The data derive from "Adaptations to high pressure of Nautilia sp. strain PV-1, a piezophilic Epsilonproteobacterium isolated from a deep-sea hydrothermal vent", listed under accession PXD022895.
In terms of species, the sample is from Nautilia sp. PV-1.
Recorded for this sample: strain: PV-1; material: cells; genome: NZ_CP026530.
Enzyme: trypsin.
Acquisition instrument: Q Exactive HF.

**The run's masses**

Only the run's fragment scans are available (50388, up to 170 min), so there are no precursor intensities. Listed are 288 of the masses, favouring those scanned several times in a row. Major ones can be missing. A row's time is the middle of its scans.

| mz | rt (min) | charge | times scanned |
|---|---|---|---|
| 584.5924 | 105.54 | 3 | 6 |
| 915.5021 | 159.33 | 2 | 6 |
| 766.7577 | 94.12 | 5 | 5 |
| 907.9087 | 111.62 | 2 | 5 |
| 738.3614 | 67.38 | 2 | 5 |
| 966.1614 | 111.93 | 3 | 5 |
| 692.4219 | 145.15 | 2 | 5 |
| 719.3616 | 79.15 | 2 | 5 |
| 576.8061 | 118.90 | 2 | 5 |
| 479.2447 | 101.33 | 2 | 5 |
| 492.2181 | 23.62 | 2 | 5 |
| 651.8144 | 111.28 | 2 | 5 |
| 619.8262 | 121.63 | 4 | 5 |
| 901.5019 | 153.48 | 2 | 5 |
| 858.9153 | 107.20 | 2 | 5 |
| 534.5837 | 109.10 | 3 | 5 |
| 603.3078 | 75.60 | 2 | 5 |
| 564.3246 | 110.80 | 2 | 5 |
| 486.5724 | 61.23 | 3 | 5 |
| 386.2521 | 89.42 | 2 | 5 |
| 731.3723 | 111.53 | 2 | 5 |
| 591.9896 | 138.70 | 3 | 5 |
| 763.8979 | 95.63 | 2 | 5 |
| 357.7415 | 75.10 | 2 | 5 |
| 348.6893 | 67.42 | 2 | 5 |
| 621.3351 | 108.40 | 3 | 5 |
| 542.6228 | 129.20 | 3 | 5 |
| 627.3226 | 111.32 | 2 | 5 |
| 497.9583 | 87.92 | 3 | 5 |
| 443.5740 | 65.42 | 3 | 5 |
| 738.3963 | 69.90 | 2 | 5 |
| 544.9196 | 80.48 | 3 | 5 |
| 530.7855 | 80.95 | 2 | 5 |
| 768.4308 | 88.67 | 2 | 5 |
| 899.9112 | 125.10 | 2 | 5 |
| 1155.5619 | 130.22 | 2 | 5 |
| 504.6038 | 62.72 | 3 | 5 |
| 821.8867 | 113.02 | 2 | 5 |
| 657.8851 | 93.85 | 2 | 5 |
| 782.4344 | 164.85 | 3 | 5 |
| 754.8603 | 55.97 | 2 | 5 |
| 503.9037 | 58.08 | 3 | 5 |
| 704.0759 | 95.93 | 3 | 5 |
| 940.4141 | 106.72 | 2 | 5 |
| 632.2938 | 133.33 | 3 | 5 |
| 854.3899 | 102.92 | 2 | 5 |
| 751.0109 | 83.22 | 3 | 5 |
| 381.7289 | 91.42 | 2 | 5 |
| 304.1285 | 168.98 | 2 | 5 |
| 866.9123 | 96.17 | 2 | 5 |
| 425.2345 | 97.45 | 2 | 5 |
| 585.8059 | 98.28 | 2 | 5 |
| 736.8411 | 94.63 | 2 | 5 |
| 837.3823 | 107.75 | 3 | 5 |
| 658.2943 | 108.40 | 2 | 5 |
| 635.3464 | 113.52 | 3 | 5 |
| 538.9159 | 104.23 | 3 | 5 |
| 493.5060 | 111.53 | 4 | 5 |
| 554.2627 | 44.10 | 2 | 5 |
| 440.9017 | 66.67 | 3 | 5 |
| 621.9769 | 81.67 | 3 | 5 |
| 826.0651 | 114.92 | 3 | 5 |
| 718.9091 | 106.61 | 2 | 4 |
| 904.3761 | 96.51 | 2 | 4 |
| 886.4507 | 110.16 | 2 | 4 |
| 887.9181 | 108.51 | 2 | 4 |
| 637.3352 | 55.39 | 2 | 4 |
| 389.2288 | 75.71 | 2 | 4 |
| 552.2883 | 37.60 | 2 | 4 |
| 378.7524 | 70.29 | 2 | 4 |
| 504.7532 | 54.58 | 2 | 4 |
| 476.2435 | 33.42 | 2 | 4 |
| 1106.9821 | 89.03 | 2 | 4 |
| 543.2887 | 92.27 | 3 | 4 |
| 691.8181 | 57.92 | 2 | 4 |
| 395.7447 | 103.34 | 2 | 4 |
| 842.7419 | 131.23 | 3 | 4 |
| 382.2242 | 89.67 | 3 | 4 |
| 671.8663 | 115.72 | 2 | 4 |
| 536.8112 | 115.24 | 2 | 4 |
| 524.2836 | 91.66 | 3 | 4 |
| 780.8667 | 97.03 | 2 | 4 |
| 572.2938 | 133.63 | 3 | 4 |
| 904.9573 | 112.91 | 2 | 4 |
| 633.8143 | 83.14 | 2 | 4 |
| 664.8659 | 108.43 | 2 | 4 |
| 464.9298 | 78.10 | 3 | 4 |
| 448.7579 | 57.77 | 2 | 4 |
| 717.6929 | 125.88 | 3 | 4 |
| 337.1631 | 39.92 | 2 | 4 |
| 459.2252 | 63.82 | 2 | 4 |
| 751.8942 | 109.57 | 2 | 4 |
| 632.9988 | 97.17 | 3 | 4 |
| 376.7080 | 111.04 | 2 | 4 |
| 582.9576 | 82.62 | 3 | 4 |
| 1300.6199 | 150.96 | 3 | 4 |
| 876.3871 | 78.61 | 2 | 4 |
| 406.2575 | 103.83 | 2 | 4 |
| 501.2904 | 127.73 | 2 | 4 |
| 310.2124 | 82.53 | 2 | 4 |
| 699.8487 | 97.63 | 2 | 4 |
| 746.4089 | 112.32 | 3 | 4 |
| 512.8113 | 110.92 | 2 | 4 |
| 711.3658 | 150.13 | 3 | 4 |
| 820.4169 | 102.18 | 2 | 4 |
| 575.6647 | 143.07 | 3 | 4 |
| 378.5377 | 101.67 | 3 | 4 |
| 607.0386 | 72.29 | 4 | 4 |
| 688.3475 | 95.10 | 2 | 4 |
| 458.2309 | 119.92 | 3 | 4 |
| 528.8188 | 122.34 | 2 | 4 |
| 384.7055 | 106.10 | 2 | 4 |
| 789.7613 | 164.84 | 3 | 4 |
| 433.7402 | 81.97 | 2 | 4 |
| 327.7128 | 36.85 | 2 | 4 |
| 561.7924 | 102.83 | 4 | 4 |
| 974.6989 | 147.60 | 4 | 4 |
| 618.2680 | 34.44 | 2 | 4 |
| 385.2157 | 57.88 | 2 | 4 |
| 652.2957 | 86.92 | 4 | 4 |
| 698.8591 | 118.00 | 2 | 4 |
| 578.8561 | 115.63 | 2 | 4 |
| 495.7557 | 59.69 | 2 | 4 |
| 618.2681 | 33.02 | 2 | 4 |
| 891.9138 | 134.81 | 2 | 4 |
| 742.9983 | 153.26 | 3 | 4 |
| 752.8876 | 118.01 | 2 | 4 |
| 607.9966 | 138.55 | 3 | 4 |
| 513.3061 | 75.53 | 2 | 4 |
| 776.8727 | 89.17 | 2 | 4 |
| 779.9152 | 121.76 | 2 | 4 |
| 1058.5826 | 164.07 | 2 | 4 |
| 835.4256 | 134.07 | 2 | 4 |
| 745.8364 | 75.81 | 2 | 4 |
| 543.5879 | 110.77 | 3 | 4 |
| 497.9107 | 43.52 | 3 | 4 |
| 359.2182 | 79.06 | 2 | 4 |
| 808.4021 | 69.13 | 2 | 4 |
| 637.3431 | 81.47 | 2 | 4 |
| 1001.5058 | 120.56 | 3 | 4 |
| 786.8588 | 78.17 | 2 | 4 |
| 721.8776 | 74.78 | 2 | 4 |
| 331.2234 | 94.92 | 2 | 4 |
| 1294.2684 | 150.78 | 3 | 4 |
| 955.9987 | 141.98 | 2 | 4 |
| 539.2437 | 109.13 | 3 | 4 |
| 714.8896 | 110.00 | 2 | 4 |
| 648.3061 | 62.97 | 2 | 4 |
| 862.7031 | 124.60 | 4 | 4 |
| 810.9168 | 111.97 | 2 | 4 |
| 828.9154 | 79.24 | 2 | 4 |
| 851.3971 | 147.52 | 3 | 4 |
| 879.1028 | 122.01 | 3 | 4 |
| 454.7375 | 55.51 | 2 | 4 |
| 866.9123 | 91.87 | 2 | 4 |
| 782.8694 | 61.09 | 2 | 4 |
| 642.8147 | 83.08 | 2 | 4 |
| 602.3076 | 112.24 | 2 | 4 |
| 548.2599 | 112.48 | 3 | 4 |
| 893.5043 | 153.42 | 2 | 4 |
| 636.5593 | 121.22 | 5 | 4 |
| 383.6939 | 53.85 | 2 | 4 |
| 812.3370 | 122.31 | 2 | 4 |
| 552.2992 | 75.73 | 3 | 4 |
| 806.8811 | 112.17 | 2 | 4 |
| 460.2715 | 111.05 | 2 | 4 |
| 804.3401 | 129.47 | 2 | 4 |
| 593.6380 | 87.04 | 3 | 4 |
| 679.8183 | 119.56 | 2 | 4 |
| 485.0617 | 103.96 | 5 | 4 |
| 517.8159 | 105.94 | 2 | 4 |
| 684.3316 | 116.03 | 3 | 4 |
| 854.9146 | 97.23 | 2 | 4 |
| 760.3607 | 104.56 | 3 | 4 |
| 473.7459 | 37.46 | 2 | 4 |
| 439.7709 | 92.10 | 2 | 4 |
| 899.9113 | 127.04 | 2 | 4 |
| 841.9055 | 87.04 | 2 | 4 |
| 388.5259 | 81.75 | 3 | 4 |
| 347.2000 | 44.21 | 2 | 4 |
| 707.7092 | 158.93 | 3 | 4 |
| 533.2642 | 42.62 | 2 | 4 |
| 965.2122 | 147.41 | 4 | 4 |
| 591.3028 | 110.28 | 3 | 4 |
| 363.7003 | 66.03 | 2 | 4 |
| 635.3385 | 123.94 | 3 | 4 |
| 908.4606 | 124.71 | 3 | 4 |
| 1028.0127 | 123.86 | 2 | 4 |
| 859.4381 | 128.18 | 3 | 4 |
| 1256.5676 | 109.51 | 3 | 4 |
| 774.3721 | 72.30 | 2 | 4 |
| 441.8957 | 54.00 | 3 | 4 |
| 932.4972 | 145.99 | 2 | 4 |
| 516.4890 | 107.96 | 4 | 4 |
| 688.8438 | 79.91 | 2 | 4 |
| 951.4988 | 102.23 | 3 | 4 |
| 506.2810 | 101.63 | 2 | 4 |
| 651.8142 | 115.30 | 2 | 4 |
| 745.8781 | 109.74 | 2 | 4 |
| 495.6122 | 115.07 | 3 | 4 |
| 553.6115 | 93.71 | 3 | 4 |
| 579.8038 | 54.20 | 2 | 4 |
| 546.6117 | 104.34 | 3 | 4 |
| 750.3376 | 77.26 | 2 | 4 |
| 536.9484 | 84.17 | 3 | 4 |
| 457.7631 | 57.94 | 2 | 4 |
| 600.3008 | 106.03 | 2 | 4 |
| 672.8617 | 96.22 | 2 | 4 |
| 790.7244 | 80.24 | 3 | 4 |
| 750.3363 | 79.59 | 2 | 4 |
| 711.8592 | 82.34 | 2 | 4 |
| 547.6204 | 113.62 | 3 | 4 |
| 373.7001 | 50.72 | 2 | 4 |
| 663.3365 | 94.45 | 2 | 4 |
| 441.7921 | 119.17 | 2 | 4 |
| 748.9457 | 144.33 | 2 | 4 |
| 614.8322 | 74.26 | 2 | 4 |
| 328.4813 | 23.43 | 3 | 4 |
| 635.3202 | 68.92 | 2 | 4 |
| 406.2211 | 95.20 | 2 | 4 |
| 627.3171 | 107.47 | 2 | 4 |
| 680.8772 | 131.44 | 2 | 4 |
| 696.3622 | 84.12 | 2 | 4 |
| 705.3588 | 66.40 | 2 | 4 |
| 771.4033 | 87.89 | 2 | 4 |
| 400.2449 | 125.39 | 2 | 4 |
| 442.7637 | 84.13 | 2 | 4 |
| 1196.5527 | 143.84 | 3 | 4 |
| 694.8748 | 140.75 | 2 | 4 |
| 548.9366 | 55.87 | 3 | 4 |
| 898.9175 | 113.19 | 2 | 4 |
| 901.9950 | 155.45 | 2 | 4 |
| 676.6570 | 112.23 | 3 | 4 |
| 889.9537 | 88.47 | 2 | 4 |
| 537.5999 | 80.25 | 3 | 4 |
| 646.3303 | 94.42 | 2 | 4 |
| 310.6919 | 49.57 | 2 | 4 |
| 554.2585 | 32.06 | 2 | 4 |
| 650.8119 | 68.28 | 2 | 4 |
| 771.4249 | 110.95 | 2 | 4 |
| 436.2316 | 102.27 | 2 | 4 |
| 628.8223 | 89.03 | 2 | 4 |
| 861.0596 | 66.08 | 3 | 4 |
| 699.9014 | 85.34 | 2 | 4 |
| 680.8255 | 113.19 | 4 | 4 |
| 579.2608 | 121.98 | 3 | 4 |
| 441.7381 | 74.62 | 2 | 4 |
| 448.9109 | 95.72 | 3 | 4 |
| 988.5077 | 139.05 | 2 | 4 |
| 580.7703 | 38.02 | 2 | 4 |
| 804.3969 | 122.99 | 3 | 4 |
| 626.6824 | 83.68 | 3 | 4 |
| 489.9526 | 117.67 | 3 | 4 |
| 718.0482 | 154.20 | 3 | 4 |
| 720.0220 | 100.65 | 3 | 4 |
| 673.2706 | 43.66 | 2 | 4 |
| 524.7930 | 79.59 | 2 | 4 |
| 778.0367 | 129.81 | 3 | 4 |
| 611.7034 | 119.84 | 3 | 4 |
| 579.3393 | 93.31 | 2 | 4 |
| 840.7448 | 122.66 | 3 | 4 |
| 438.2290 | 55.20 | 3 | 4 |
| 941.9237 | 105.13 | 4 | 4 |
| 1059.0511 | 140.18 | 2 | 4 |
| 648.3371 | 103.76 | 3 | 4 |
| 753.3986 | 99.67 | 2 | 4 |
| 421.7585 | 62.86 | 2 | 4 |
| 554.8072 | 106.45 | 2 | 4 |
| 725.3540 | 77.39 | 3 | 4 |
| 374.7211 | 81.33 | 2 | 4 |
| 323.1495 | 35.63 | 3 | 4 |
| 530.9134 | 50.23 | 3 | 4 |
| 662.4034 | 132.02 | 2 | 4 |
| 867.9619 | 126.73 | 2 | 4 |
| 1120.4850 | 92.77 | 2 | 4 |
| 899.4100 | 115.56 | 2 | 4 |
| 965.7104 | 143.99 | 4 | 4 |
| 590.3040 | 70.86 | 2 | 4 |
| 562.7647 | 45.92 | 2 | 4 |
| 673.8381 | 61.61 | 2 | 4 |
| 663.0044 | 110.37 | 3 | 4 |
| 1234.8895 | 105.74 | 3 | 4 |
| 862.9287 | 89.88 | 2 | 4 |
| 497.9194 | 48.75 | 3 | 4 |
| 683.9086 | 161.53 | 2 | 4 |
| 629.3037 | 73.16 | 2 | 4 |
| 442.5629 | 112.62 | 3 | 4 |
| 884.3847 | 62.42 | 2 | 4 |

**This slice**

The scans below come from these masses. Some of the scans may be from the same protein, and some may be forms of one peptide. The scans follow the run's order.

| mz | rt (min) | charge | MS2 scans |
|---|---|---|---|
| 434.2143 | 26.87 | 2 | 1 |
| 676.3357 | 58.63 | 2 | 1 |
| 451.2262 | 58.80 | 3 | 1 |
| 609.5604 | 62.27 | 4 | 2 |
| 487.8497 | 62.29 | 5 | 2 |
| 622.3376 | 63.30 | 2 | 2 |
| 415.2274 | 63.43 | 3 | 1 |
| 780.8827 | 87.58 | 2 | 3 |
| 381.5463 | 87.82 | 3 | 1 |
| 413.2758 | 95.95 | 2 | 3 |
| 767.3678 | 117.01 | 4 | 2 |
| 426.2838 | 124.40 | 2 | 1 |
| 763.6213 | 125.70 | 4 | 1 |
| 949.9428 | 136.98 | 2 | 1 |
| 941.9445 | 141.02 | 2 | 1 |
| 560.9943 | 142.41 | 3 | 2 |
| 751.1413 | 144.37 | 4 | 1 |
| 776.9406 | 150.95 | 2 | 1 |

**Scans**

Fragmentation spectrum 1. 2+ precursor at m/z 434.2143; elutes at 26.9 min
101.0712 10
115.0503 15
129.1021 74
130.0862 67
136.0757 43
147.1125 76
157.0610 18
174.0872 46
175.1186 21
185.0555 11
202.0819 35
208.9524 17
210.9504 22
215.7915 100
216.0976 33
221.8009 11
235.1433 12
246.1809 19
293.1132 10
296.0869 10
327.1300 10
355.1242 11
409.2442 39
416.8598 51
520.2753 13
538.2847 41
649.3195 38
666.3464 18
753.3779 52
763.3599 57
Annotation: 101.07 imm. Q; 129.10 y1-H2O; 130.09 y1-NH3; 136.08 imm. Y; 147.11 y1; 174.09 a2; 185.06 b2-NH3; 202.08 b2; 216.10 internal-SQ; 246.18 y2; 293.11 internal-EY; 409.24 y3; 520.28 y4-H2O; 538.28 y4; 649.32 y5-NH3; 666.35 y5; 753.38 y6
Interpretation: NSQEYVK
Posterior probability: 99%

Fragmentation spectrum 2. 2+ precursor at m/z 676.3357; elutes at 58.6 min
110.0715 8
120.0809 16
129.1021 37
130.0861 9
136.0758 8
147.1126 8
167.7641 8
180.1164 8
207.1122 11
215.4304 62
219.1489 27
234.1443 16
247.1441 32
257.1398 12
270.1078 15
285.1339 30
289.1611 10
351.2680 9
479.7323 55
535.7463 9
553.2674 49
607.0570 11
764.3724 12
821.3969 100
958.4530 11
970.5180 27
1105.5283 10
Annotation: 110.07 imm. H; 120.08 imm. F; 129.10 y1-H2O; 130.09 y1-NH3; 147.11 y1; 219.15 a2; 234.14 y2; 247.14 b2; 257.14 internal-FH-CO; 285.13 internal-FH; 479.73 y10++; 553.27 y11++; 764.37 y8; 821.40 y9; 958.45 y10; 1105.53 y11
Interpretation: FVFHGGSGSELSK
Posterior probability: 99%

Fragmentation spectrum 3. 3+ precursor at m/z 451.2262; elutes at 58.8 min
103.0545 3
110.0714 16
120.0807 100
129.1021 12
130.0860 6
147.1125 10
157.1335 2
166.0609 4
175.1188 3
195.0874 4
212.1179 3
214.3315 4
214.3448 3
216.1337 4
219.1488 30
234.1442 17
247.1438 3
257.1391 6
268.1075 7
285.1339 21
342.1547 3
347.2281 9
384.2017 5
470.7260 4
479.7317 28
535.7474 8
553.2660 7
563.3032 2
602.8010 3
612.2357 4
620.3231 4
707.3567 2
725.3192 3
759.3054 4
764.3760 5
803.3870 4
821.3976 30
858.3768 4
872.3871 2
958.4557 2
Same neutral mass as scan 2, at another charge and at about the same time. Shared peaks include that scan's b2, y1, y2, y8, y9, y10, y10++ and y11++.
Annotation: 110.07 imm. H; 120.08 imm. F; 129.10 y1-H2O; 130.09 y1-NH3; 147.11 y1; 195.09 internal-HG; 216.13 y2-H2O; 219.15 a2; 234.14 y2; 247.14 b2; 257.14 internal-FH-CO; 285.13 internal-FH; 342.15 internal-FHG; 347.23 y3; 384.20 internal-VFH; 470.73 y10-H2O++; 479.73 y10++; 553.27 y11++; 563.30 y5; 602.80 y12++; 620.32 y6; 707.36 y7; 764.38 y8; 803.39 y9-H2O; 821.40 y9; 958.46 y10
Interpretation: FVFHGGSGSELSK
Posterior probability: 99%

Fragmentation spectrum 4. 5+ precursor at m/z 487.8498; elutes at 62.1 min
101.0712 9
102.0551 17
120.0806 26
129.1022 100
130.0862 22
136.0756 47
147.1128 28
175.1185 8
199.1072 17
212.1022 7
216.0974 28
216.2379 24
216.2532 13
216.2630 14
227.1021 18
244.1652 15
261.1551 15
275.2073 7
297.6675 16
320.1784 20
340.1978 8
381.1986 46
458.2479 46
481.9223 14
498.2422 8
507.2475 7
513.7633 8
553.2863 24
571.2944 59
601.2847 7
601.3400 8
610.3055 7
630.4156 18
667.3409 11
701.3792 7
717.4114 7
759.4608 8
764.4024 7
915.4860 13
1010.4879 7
Annotation: 101.07 imm. Q; 102.06 imm. E; 120.08 imm. F; 129.10 y1-H2O; 130.09 y1-NH3; 136.08 imm. Y; 147.11 y1; 199.11 internal-PE-CO; 212.10 internal-NP; 216.10 internal-QS; 227.10 internal-PE; 275.21 y2; 340.20 internal-KPN; 381.20 y10+++; 458.25 y8++; 513.76 y9-H2O++; 553.29 b9-H2O++; 571.29 y10++; 667.34 b5; 915.49 y8; 1010.49 b8
Interpretation: FKDYLQSQIGNPEGEDKPNKK
Posterior probability: 90%

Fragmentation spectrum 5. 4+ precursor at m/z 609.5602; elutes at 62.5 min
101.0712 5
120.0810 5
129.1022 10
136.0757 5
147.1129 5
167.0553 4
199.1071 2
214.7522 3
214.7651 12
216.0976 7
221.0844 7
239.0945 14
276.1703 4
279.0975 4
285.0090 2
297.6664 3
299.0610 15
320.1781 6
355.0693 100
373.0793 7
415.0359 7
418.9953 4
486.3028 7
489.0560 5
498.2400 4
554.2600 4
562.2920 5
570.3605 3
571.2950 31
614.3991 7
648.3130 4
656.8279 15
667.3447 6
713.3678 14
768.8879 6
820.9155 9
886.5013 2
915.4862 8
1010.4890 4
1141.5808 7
Same neutral mass as scan 4, in a different charge state and at about the same time. Shared peaks include that scan's b5, b8, y1, y8 and y10++.
Annotation: 101.07 imm. Q; 120.08 imm. F; 129.10 y1-H2O; 136.08 imm. Y; 147.11 y1; 276.17 b2; 486.30 y4; 554.26 b4; 562.29 b9++; 571.30 y10++; 614.40 y5; 648.31 y12-NH3++; 656.83 y12++; 667.34 b5; 713.37 y13++; 768.89 y14-NH3++; 820.92 y15++; 915.49 y8; 1010.49 b8; 1141.58 y10
Interpretation: FKDYLQSQIGNPEGEDKPNKK
Posterior probability: 99%

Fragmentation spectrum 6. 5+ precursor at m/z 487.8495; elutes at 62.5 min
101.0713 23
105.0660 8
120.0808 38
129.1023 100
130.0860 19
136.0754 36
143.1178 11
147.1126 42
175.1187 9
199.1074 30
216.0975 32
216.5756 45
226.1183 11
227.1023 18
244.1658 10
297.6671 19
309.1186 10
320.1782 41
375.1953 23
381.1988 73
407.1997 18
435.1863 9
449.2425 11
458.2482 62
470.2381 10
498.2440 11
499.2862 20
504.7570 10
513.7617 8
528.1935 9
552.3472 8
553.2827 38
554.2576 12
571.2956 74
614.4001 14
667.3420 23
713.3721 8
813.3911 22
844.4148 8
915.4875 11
The same neutral mass as scan 5, at another charge and at about the same time. Recurring here: that scan's b4, b5, y1, y5, y8, y10++ and y13++.
Annotation: 101.07 imm. Q; 120.08 imm. F; 129.10 y1-H2O; 130.09 y1-NH3; 136.08 imm. Y; 147.11 y1; 199.11 internal-PE-CO; 216.10 internal-QS; 227.10 internal-PE; 381.20 y10+++; 449.24 y8-H2O++; 458.25 y8++; 513.76 y9-H2O++; 528.19 internal-PEGED; 553.28 b9-H2O++; 554.26 b4; 571.30 y10++; 614.40 y5; 667.34 b5; 713.37 y13++; 915.49 y8
Interpretation: FKDYLQSQIGNPEGEDKPNKK
Posterior probability: 90%

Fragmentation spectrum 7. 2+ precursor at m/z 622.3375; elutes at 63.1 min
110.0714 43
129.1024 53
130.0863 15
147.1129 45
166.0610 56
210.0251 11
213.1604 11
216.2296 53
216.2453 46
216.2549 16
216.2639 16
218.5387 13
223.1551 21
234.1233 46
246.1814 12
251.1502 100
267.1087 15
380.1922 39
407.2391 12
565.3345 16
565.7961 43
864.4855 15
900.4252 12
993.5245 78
Annotation: 110.07 imm. H; 129.10 y1-H2O; 130.09 y1-NH3; 147.11 y1; 223.16 a2; 246.18 y2; 251.15 b2; 267.11 internal-HE; 380.19 b3; 565.33 y5; 565.80 y10++; 864.49 y8; 993.52 y9
Interpretation: IHEAIDYGVVK
Posterior probability: 99%

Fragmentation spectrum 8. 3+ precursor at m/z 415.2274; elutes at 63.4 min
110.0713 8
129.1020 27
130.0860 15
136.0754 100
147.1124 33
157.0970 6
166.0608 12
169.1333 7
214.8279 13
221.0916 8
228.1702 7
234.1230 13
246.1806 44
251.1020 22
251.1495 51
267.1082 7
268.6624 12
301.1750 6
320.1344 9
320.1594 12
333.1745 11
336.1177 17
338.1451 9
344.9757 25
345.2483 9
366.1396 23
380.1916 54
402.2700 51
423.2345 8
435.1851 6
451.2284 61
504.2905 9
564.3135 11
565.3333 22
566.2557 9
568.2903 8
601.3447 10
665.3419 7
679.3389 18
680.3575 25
The same neutral mass as scan 7, in a different charge state and at about the same time. The peaks in common include that scan's b2, b3, y1, y2 and y5.
Annotation: 110.07 imm. H; 129.10 y1-H2O; 130.09 y1-NH3; 136.08 imm. Y; 147.11 y1; 157.10 internal-GV; 221.09 internal-YG; 228.17 y2-H2O; 246.18 y2; 251.15 b2; 267.11 internal-HE; 320.13 internal-HEA-H2O; 320.16 internal-YGV; 336.12 internal-DYG; 338.15 internal-HEA; 345.25 y3; 380.19 b3; 402.27 y4; 423.23 a4; 435.19 internal-DYGV; 451.23 b4; 564.31 b5; 565.33 y5; 679.34 b6; 680.36 y6
Interpretation: IHEAIDYGVVK
Posterior probability: 99%

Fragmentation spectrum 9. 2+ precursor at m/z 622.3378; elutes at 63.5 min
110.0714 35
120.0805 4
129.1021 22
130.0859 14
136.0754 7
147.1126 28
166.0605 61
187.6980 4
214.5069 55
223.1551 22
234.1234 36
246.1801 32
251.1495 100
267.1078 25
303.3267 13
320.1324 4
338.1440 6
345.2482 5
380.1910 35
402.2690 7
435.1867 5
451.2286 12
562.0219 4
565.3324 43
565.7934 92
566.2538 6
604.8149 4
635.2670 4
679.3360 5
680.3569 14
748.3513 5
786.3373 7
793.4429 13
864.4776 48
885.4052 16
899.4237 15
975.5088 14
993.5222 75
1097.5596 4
Same precursor as scan 7 and at about the same time. Recurring here: that scan's b2, b3, y1, y2, y5, y8, y9 and y10++.
Annotation: 110.07 imm. H; 129.10 y1-H2O; 130.09 y1-NH3; 136.08 imm. Y; 147.11 y1; 223.16 a2; 246.18 y2; 251.15 b2; 267.11 internal-HE; 320.13 internal-HEA-H2O; 338.14 internal-HEA; 345.25 y3; 380.19 b3; 402.27 y4; 435.19 internal-DYGV; 451.23 b4; 565.33 y5; 565.79 y10++; 679.34 b6; 680.36 y6; 793.44 y7; 864.48 y8; 899.42 b8; 975.51 y9-H2O; 993.52 y9; 1097.56 b10
Interpretation: IHEAIDYGVVK
Posterior probability: 99%

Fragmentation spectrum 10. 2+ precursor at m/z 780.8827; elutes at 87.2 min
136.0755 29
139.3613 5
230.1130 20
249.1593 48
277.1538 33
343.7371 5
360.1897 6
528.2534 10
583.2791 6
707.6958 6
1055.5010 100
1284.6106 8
Annotation: 136.08 imm. Y; 230.11 internal-TQ; 249.16 a2; 277.15 b2; 360.19 b3-H2O; 528.25 y9++; 583.28 y10-H2O++; 1055.50 y9; 1284.61 y11
Interpretation: LYTQPEDVAYAYK
Posterior probability: 60%

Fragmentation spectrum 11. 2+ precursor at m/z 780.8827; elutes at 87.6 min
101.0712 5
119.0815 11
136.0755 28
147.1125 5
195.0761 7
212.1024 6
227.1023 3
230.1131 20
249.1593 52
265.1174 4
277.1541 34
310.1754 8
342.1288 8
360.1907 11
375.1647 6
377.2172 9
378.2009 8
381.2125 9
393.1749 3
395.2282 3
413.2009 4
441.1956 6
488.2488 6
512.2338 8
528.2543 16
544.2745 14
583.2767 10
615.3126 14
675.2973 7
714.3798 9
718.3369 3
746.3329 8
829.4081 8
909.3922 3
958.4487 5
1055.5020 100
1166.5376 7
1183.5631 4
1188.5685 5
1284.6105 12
Annotation: 101.07 imm. Q; 136.08 imm. Y; 147.11 y1; 212.10 internal-TQ-H2O; 227.10 internal-PE; 230.11 internal-TQ; 249.16 a2; 265.12 internal-YT; 277.15 b2; 310.18 y2; 342.13 internal-PED; 360.19 b3-H2O; 375.16 internal-YTQ-H2O; 378.20 b3; 381.21 y3; 393.17 internal-YTQ; 441.20 internal-PEDV; 488.25 b4-H2O; 512.23 internal-PEDVA; 528.25 y9++; 544.27 y4; 583.28 y10-H2O++; 615.31 y5; 675.30 internal-PEDVAY; 714.38 y6; 829.41 y7; 958.45 y8; 1055.50 y9; 1166.54 y10-NH3; 1183.56 y10; 1284.61 y11
Interpretation: LYTQPEDVAYAYK
Posterior probability: 99%

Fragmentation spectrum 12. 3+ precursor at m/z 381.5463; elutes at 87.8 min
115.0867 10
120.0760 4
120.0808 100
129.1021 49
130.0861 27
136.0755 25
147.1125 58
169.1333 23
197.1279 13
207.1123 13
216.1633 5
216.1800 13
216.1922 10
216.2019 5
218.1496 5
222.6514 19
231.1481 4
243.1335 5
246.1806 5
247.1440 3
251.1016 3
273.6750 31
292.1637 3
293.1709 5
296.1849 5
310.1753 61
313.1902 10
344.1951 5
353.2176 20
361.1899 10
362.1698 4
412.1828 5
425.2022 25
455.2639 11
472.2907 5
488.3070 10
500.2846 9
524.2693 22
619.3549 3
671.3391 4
Annotation: 120.08 imm. F; 129.10 y1-H2O; 130.09 y1-NH3; 136.08 imm. Y; 147.11 y1; 169.13 internal-PV-CO; 197.13 internal-PV; 247.14 internal-VF; 292.16 y2-H2O; 310.18 y2; 344.20 internal-PVF; 362.17 internal-FVD; 425.20 y3; 455.26 b4-NH3; 472.29 b4; 524.27 y4; 619.35 b5; 671.34 y5
Interpretation: FKPVFVDYK
Posterior probability: 99%

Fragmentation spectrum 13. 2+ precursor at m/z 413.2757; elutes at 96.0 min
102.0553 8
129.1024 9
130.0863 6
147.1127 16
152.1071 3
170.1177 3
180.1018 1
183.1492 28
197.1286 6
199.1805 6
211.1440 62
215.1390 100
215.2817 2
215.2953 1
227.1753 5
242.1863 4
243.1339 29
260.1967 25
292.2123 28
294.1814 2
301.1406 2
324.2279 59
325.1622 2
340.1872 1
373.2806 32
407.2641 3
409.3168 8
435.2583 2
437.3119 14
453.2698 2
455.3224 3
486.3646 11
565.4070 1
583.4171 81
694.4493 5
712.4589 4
Annotation: 102.06 imm. E; 129.10 y1-H2O; 130.09 y1-NH3; 147.11 y1; 183.15 internal-PI-CO; 199.18 internal-II-CO; 211.14 internal-PI; 215.14 a2; 227.18 internal-II; 242.19 y2-H2O; 243.13 b2; 260.20 y2; 292.21 y5++; 324.23 internal-PII; 340.19 b3; 373.28 y3; 435.26 b4-H2O; 437.31 internal-PIIL; 453.27 b4; 486.36 y4; 583.42 y5; 694.45 y6-H2O; 712.46 y6
Interpretation: LEPIILK
Posterior probability: 99%

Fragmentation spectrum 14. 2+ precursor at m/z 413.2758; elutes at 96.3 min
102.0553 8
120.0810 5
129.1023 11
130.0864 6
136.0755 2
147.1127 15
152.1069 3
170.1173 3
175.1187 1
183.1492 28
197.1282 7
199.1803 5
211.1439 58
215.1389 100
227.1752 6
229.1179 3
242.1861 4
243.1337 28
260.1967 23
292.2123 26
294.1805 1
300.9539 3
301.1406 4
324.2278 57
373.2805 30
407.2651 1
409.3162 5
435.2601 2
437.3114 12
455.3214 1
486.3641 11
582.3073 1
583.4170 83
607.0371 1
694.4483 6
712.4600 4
The same precursor as scan 13 and at about the same time. Shared peaks include that scan's b2, y1, y2, y3, y4, y5, y5++ and y6.
Annotation: 102.06 imm. E; 129.10 y1-H2O; 130.09 y1-NH3; 147.11 y1; 183.15 internal-PI-CO; 199.18 internal-II-CO; 211.14 internal-PI; 215.14 a2; 227.18 internal-II; 242.19 y2-H2O; 243.13 b2; 260.20 y2; 292.21 y5++; 324.23 internal-PII; 373.28 y3; 435.26 b4-H2O; 437.31 internal-PIIL; 486.36 y4; 583.42 y5; 694.45 y6-H2O; 712.46 y6
Interpretation: LEPIILK
Posterior probability: 99%

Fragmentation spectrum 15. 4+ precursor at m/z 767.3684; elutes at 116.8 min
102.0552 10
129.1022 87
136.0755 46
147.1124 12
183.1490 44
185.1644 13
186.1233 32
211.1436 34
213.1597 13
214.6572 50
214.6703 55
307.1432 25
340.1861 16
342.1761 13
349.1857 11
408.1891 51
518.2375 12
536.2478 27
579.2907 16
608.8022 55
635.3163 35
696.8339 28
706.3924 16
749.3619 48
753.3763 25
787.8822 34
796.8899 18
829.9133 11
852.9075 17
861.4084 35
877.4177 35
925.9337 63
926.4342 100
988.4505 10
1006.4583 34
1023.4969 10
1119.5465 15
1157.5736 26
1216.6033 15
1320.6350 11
Annotation: 102.06 imm. E; 129.10 y1-H2O; 136.08 imm. Y; 147.11 y1; 183.15 internal-PL-CO; 186.12 internal-GK; 211.14 internal-PL; 307.14 y2; 340.19 internal-EPL; 342.18 internal-QNV; 349.19 b3; 408.19 y3; 518.24 y4-H2O; 536.25 y4; 608.80 y10++; 635.32 y5; 696.83 b12++; 706.39 b6; 749.36 y6; 753.38 b13++; 787.88 b14-H2O++; 796.89 b14++; 852.91 b15-NH3++; 861.41 b15++; 877.42 y7; 925.93 b16++; 926.43 b16++ M+1; 988.45 y8-H2O; 1006.46 y8; 1119.55 y9; 1216.60 y10
Interpretation: YGKPLFSSHM(+15.99)LDLSEEPLEQNVQTC(+57.02)K
Posterior probability: 99%

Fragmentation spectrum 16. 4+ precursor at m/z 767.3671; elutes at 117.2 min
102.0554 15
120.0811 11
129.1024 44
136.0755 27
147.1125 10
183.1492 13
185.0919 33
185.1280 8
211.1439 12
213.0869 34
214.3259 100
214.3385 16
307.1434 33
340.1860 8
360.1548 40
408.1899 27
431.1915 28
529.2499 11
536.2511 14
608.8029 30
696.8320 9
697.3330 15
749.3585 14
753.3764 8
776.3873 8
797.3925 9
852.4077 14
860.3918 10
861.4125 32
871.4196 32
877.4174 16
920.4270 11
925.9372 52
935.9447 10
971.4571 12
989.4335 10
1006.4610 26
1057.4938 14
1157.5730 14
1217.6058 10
The same precursor as scan 15 and at about the same time. Shared peaks include that scan's y1, y2, y3, y4, y6, y7, y8 and y10++.
Annotation: 102.06 imm. E; 120.08 imm. F; 129.10 y1-H2O; 136.08 imm. Y; 147.11 y1; 183.15 internal-PL-CO; 211.14 internal-PL; 307.14 y2; 340.19 internal-EPL; 408.19 y3; 536.25 y4; 608.80 y10++; 696.83 b12++; 697.33 b12++ M+1; 749.36 y6; 753.38 b13++; 852.41 b15-H2O++; 860.39 y7-NH3; 861.41 b15++; 877.42 y7; 925.94 b16++; 989.43 y8-NH3; 1006.46 y8
Interpretation: YGKPLFSSHM(+15.99)LDLSEEPLEQNVQTC(+57.02)K
Posterior probability: 90%

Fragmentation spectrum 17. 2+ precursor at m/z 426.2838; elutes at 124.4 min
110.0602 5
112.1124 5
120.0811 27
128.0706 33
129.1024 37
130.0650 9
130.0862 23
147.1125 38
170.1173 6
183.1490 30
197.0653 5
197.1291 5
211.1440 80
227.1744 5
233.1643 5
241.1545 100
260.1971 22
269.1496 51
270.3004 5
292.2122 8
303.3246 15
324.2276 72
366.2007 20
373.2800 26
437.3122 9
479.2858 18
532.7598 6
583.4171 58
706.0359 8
Compared with scan 14, this peptide measures about 26.02 Da heavier. Recurring here: scan 14's y1, y2, y3, y5 and y5++. Shifted by that mass: that scan's b2 to 269.15.
Annotation: 112.11 a1; 129.10 y1-H2O; 130.09 y1-NH3; 147.11 y1; 183.15 internal-PI-CO; 211.14 internal-PI; 227.17 internal-II; 241.15 a2; 260.20 y2; 269.15 b2; 292.21 y5++; 324.23 internal-PII; 366.20 b3; 373.28 y3; 437.31 internal-PIIL; 479.29 b4; 583.42 y5
Interpretation: (+26.02)-LEPIILK
Posterior probability: 90%

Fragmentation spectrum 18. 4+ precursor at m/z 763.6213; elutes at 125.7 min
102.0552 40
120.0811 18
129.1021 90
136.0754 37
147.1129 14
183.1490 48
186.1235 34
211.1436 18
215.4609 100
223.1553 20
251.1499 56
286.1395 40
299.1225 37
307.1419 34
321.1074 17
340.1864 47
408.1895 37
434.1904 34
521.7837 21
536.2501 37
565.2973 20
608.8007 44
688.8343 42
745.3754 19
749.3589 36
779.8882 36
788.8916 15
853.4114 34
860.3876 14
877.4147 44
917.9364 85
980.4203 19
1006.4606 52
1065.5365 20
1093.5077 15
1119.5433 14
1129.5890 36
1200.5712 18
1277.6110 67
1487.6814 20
Annotation: 102.06 imm. E; 120.08 imm. F; 129.10 y1-H2O; 136.08 imm. Y; 147.11 y1; 183.15 internal-PL-CO; 186.12 internal-GK; 211.14 internal-PL; 307.14 y2; 340.19 internal-EPL; 408.19 y3; 536.25 y4; 608.80 y10++; 688.83 b12++; 745.38 b13++; 749.36 y6; 779.89 b14-H2O++; 788.89 b14++; 853.41 b15++; 860.39 y7-NH3; 877.41 y7; 917.94 b16++; 1006.46 y8; 1119.54 y9
Interpretation: YGKPLFSSHMLDLSEEPLEQNVQTC(+57.02)K picked at isotope +1
Posterior probability: 99%

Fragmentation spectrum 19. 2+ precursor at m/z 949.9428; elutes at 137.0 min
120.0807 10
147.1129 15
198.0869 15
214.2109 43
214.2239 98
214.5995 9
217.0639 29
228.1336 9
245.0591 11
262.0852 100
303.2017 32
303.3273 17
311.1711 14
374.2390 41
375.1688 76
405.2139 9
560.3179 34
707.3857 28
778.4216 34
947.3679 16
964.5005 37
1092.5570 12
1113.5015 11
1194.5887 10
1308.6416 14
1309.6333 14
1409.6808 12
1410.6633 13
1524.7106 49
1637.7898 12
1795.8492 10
Annotation: 120.08 imm. F; 147.11 y1; 198.09 b2-CH4SO; 228.13 internal-NI; 245.06 b2-NH3; 262.09 b2; 303.20 y3; 311.17 b3-CH4SO; 374.24 y4; 375.17 b3; 560.32 y5; 707.39 y6; 778.42 y7; 964.50 y8; 1092.56 y9; 1308.64 y11; 1409.68 y12; 1524.71 y13; 1637.79 y14
Interpretation: M(+15.99)NIDTDTQWAFWAGVK
Posterior probability: 99%

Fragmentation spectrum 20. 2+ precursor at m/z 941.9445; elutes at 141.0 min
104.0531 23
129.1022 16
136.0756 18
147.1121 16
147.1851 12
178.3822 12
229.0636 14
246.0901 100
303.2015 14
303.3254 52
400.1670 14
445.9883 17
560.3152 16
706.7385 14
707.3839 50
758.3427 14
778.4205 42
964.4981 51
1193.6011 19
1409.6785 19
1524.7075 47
Against scan 19, the neutral mass is about 16.00 Da lighter. Shared peaks include that scan's y1, y3, y5, y6, y7, y8, y12 and y13. Shifted by that mass: scan 19's b2 to 246.09.
Annotation: 104.05 imm. M; 129.10 y1-H2O; 147.11 y1; 229.06 b2-NH3; 246.09 b2; 303.20 y3; 560.32 y5; 707.38 y6; 778.42 y7; 964.50 y8; 1193.60 y10; 1409.68 y12; 1524.71 y13
Interpretation: MNIDTDTQWAFWAGVK
Posterior probability: 99%

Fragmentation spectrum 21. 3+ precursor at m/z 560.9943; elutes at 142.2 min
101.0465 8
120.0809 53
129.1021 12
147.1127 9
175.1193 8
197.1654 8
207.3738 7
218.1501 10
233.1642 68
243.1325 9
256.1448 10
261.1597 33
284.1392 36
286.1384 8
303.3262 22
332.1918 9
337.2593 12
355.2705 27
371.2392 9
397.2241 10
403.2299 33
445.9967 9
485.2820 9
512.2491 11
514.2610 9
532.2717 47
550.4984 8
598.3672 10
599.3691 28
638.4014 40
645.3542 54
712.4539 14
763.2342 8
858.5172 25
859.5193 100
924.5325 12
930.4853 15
Annotation: 129.10 y1-H2O; 147.11 y1; 218.15 y2; 286.14 internal-IDG; 332.19 y3; 337.26 b3-H2O; 355.27 b3; 397.22 internal-LPW; 403.23 y4; 512.25 internal-PWID; 514.26 y5-H2O; 532.27 y5; 638.40 b5; 645.35 y6; 930.49 y9
Interpretation: KLLPWIDGLIEANAK
Posterior probability: 99%

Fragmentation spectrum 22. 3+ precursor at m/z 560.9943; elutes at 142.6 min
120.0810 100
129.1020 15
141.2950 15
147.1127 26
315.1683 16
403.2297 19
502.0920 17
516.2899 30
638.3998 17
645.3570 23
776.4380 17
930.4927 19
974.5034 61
Same precursor as scan 21 and at about the same time. The peaks in common include that scan's b5, y1, y4, y6 and y9.
Annotation: 129.10 y1-H2O; 147.11 y1; 315.17 y3-NH3; 403.23 y4; 638.40 b5; 645.36 y6; 930.49 y9
Interpretation: KLLPWIDGLIEANAK
Posterior probability: 90%

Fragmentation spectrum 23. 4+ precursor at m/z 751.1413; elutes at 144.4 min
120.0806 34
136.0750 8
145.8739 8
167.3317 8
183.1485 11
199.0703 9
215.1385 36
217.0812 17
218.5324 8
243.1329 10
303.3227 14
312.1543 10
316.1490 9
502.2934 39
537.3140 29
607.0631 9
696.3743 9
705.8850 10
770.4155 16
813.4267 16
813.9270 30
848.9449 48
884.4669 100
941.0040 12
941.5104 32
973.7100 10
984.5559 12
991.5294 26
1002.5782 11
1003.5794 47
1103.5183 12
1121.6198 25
Annotation: 120.08 imm. F; 136.08 imm. Y; 199.07 internal-SE-H2O; 215.14 a2; 217.08 internal-SE; 243.13 b2; 312.15 b3-H2O; 316.15 internal-SEV; 537.31 y5; 696.37 y13++; 813.43 y15++; 813.93 y15++ M+1; 848.94 y16++; 884.47 y17++; 941.00 y18++; 984.56 y9; 991.53 y19++; 1103.52 b10-H2O; 1121.62 y10
Interpretation: ELSEVSDLFTIAASFGNVHGVYKPGHVK
Posterior probability: 90%

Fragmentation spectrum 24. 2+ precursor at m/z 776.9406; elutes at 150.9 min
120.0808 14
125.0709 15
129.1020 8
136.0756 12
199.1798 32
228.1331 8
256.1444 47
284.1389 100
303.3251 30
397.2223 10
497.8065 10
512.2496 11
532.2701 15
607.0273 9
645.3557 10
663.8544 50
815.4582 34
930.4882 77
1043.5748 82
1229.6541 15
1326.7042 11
Compared with scan 21, this peptide measures about 128.09 Da lighter. Shared peaks include that scan's y5, y6 and y9.
Annotation: 129.10 y1-H2O; 199.18 a2; 256.14 internal-PW-CO; 284.14 internal-PW; 397.22 internal-LPW; 512.25 internal-PWID; 532.27 y5; 645.36 y6; 663.85 y12++; 815.46 y8; 930.49 y9; 1043.57 y10; 1229.65 y11; 1326.70 y12
Interpretation: LLPWIDGLIEANAK
Posterior probability: 99%

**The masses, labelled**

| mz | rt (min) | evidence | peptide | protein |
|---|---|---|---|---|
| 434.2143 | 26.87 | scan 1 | NSQEYVK | fbaA |
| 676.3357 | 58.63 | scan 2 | FVFHGGSGSELSK | fbaA |
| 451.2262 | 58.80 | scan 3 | FVFHGGSGSELSK | fbaA |
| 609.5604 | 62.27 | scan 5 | FKDYLQSQIGNPEGEDKPNKK | fbaA |
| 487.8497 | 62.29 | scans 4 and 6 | FKDYLQSQIGNPEGEDKPNKK | fbaA |
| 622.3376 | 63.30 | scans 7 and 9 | IHEAIDYGVVK | fbaA |
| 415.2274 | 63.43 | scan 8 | IHEAIDYGVVK | fbaA |
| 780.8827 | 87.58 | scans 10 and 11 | LYTQPEDVAYAYK | fbaA |
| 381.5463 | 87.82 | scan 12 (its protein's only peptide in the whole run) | FKPVFVDYK | Ferrochelatase (B9L5J7) (rests on one peptide) |
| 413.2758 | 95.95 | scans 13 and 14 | LEPIILK | fbaA |
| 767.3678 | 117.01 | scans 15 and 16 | YGKPLFSSHM(+15.99)LDLSEEPLEQNVQTC(+57.02)K | fbaA |
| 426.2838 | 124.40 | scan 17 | (+26.02)-LEPIILK | fbaA |
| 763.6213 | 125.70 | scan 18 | YGKPLFSSHMLDLSEEPLEQNVQTC(+57.02)K picked at isotope +1 | fbaA |
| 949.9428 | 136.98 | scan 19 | M(+15.99)NIDTDTQWAFWAGVK | fbaA |
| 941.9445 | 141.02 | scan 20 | MNIDTDTQWAFWAGVK | fbaA |
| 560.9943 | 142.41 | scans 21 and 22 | KLLPWIDGLIEANAK | fbaA |
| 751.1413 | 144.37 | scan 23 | ELSEVSDLFTIAASFGNVHGVYKPGHVK | fbaA |
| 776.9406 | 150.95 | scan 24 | LLPWIDGLIEANAK | fbaA |

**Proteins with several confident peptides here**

- Scans 1, 2, 3, 4, 5, 6, 7, 8, 9, 11, 13, 14, 15, 16, 17, 18, 19, 20, 21, 22, 23 and 24: 11 peptides of Fructose-bisphosphate aldolase (fbaA, B9L8T6, Nautilia profundicola). These scans cover residues 112-126, 131-156, 193-247, 260-299 and 305-325 of its 354 residues. Scan 10 may belong here too.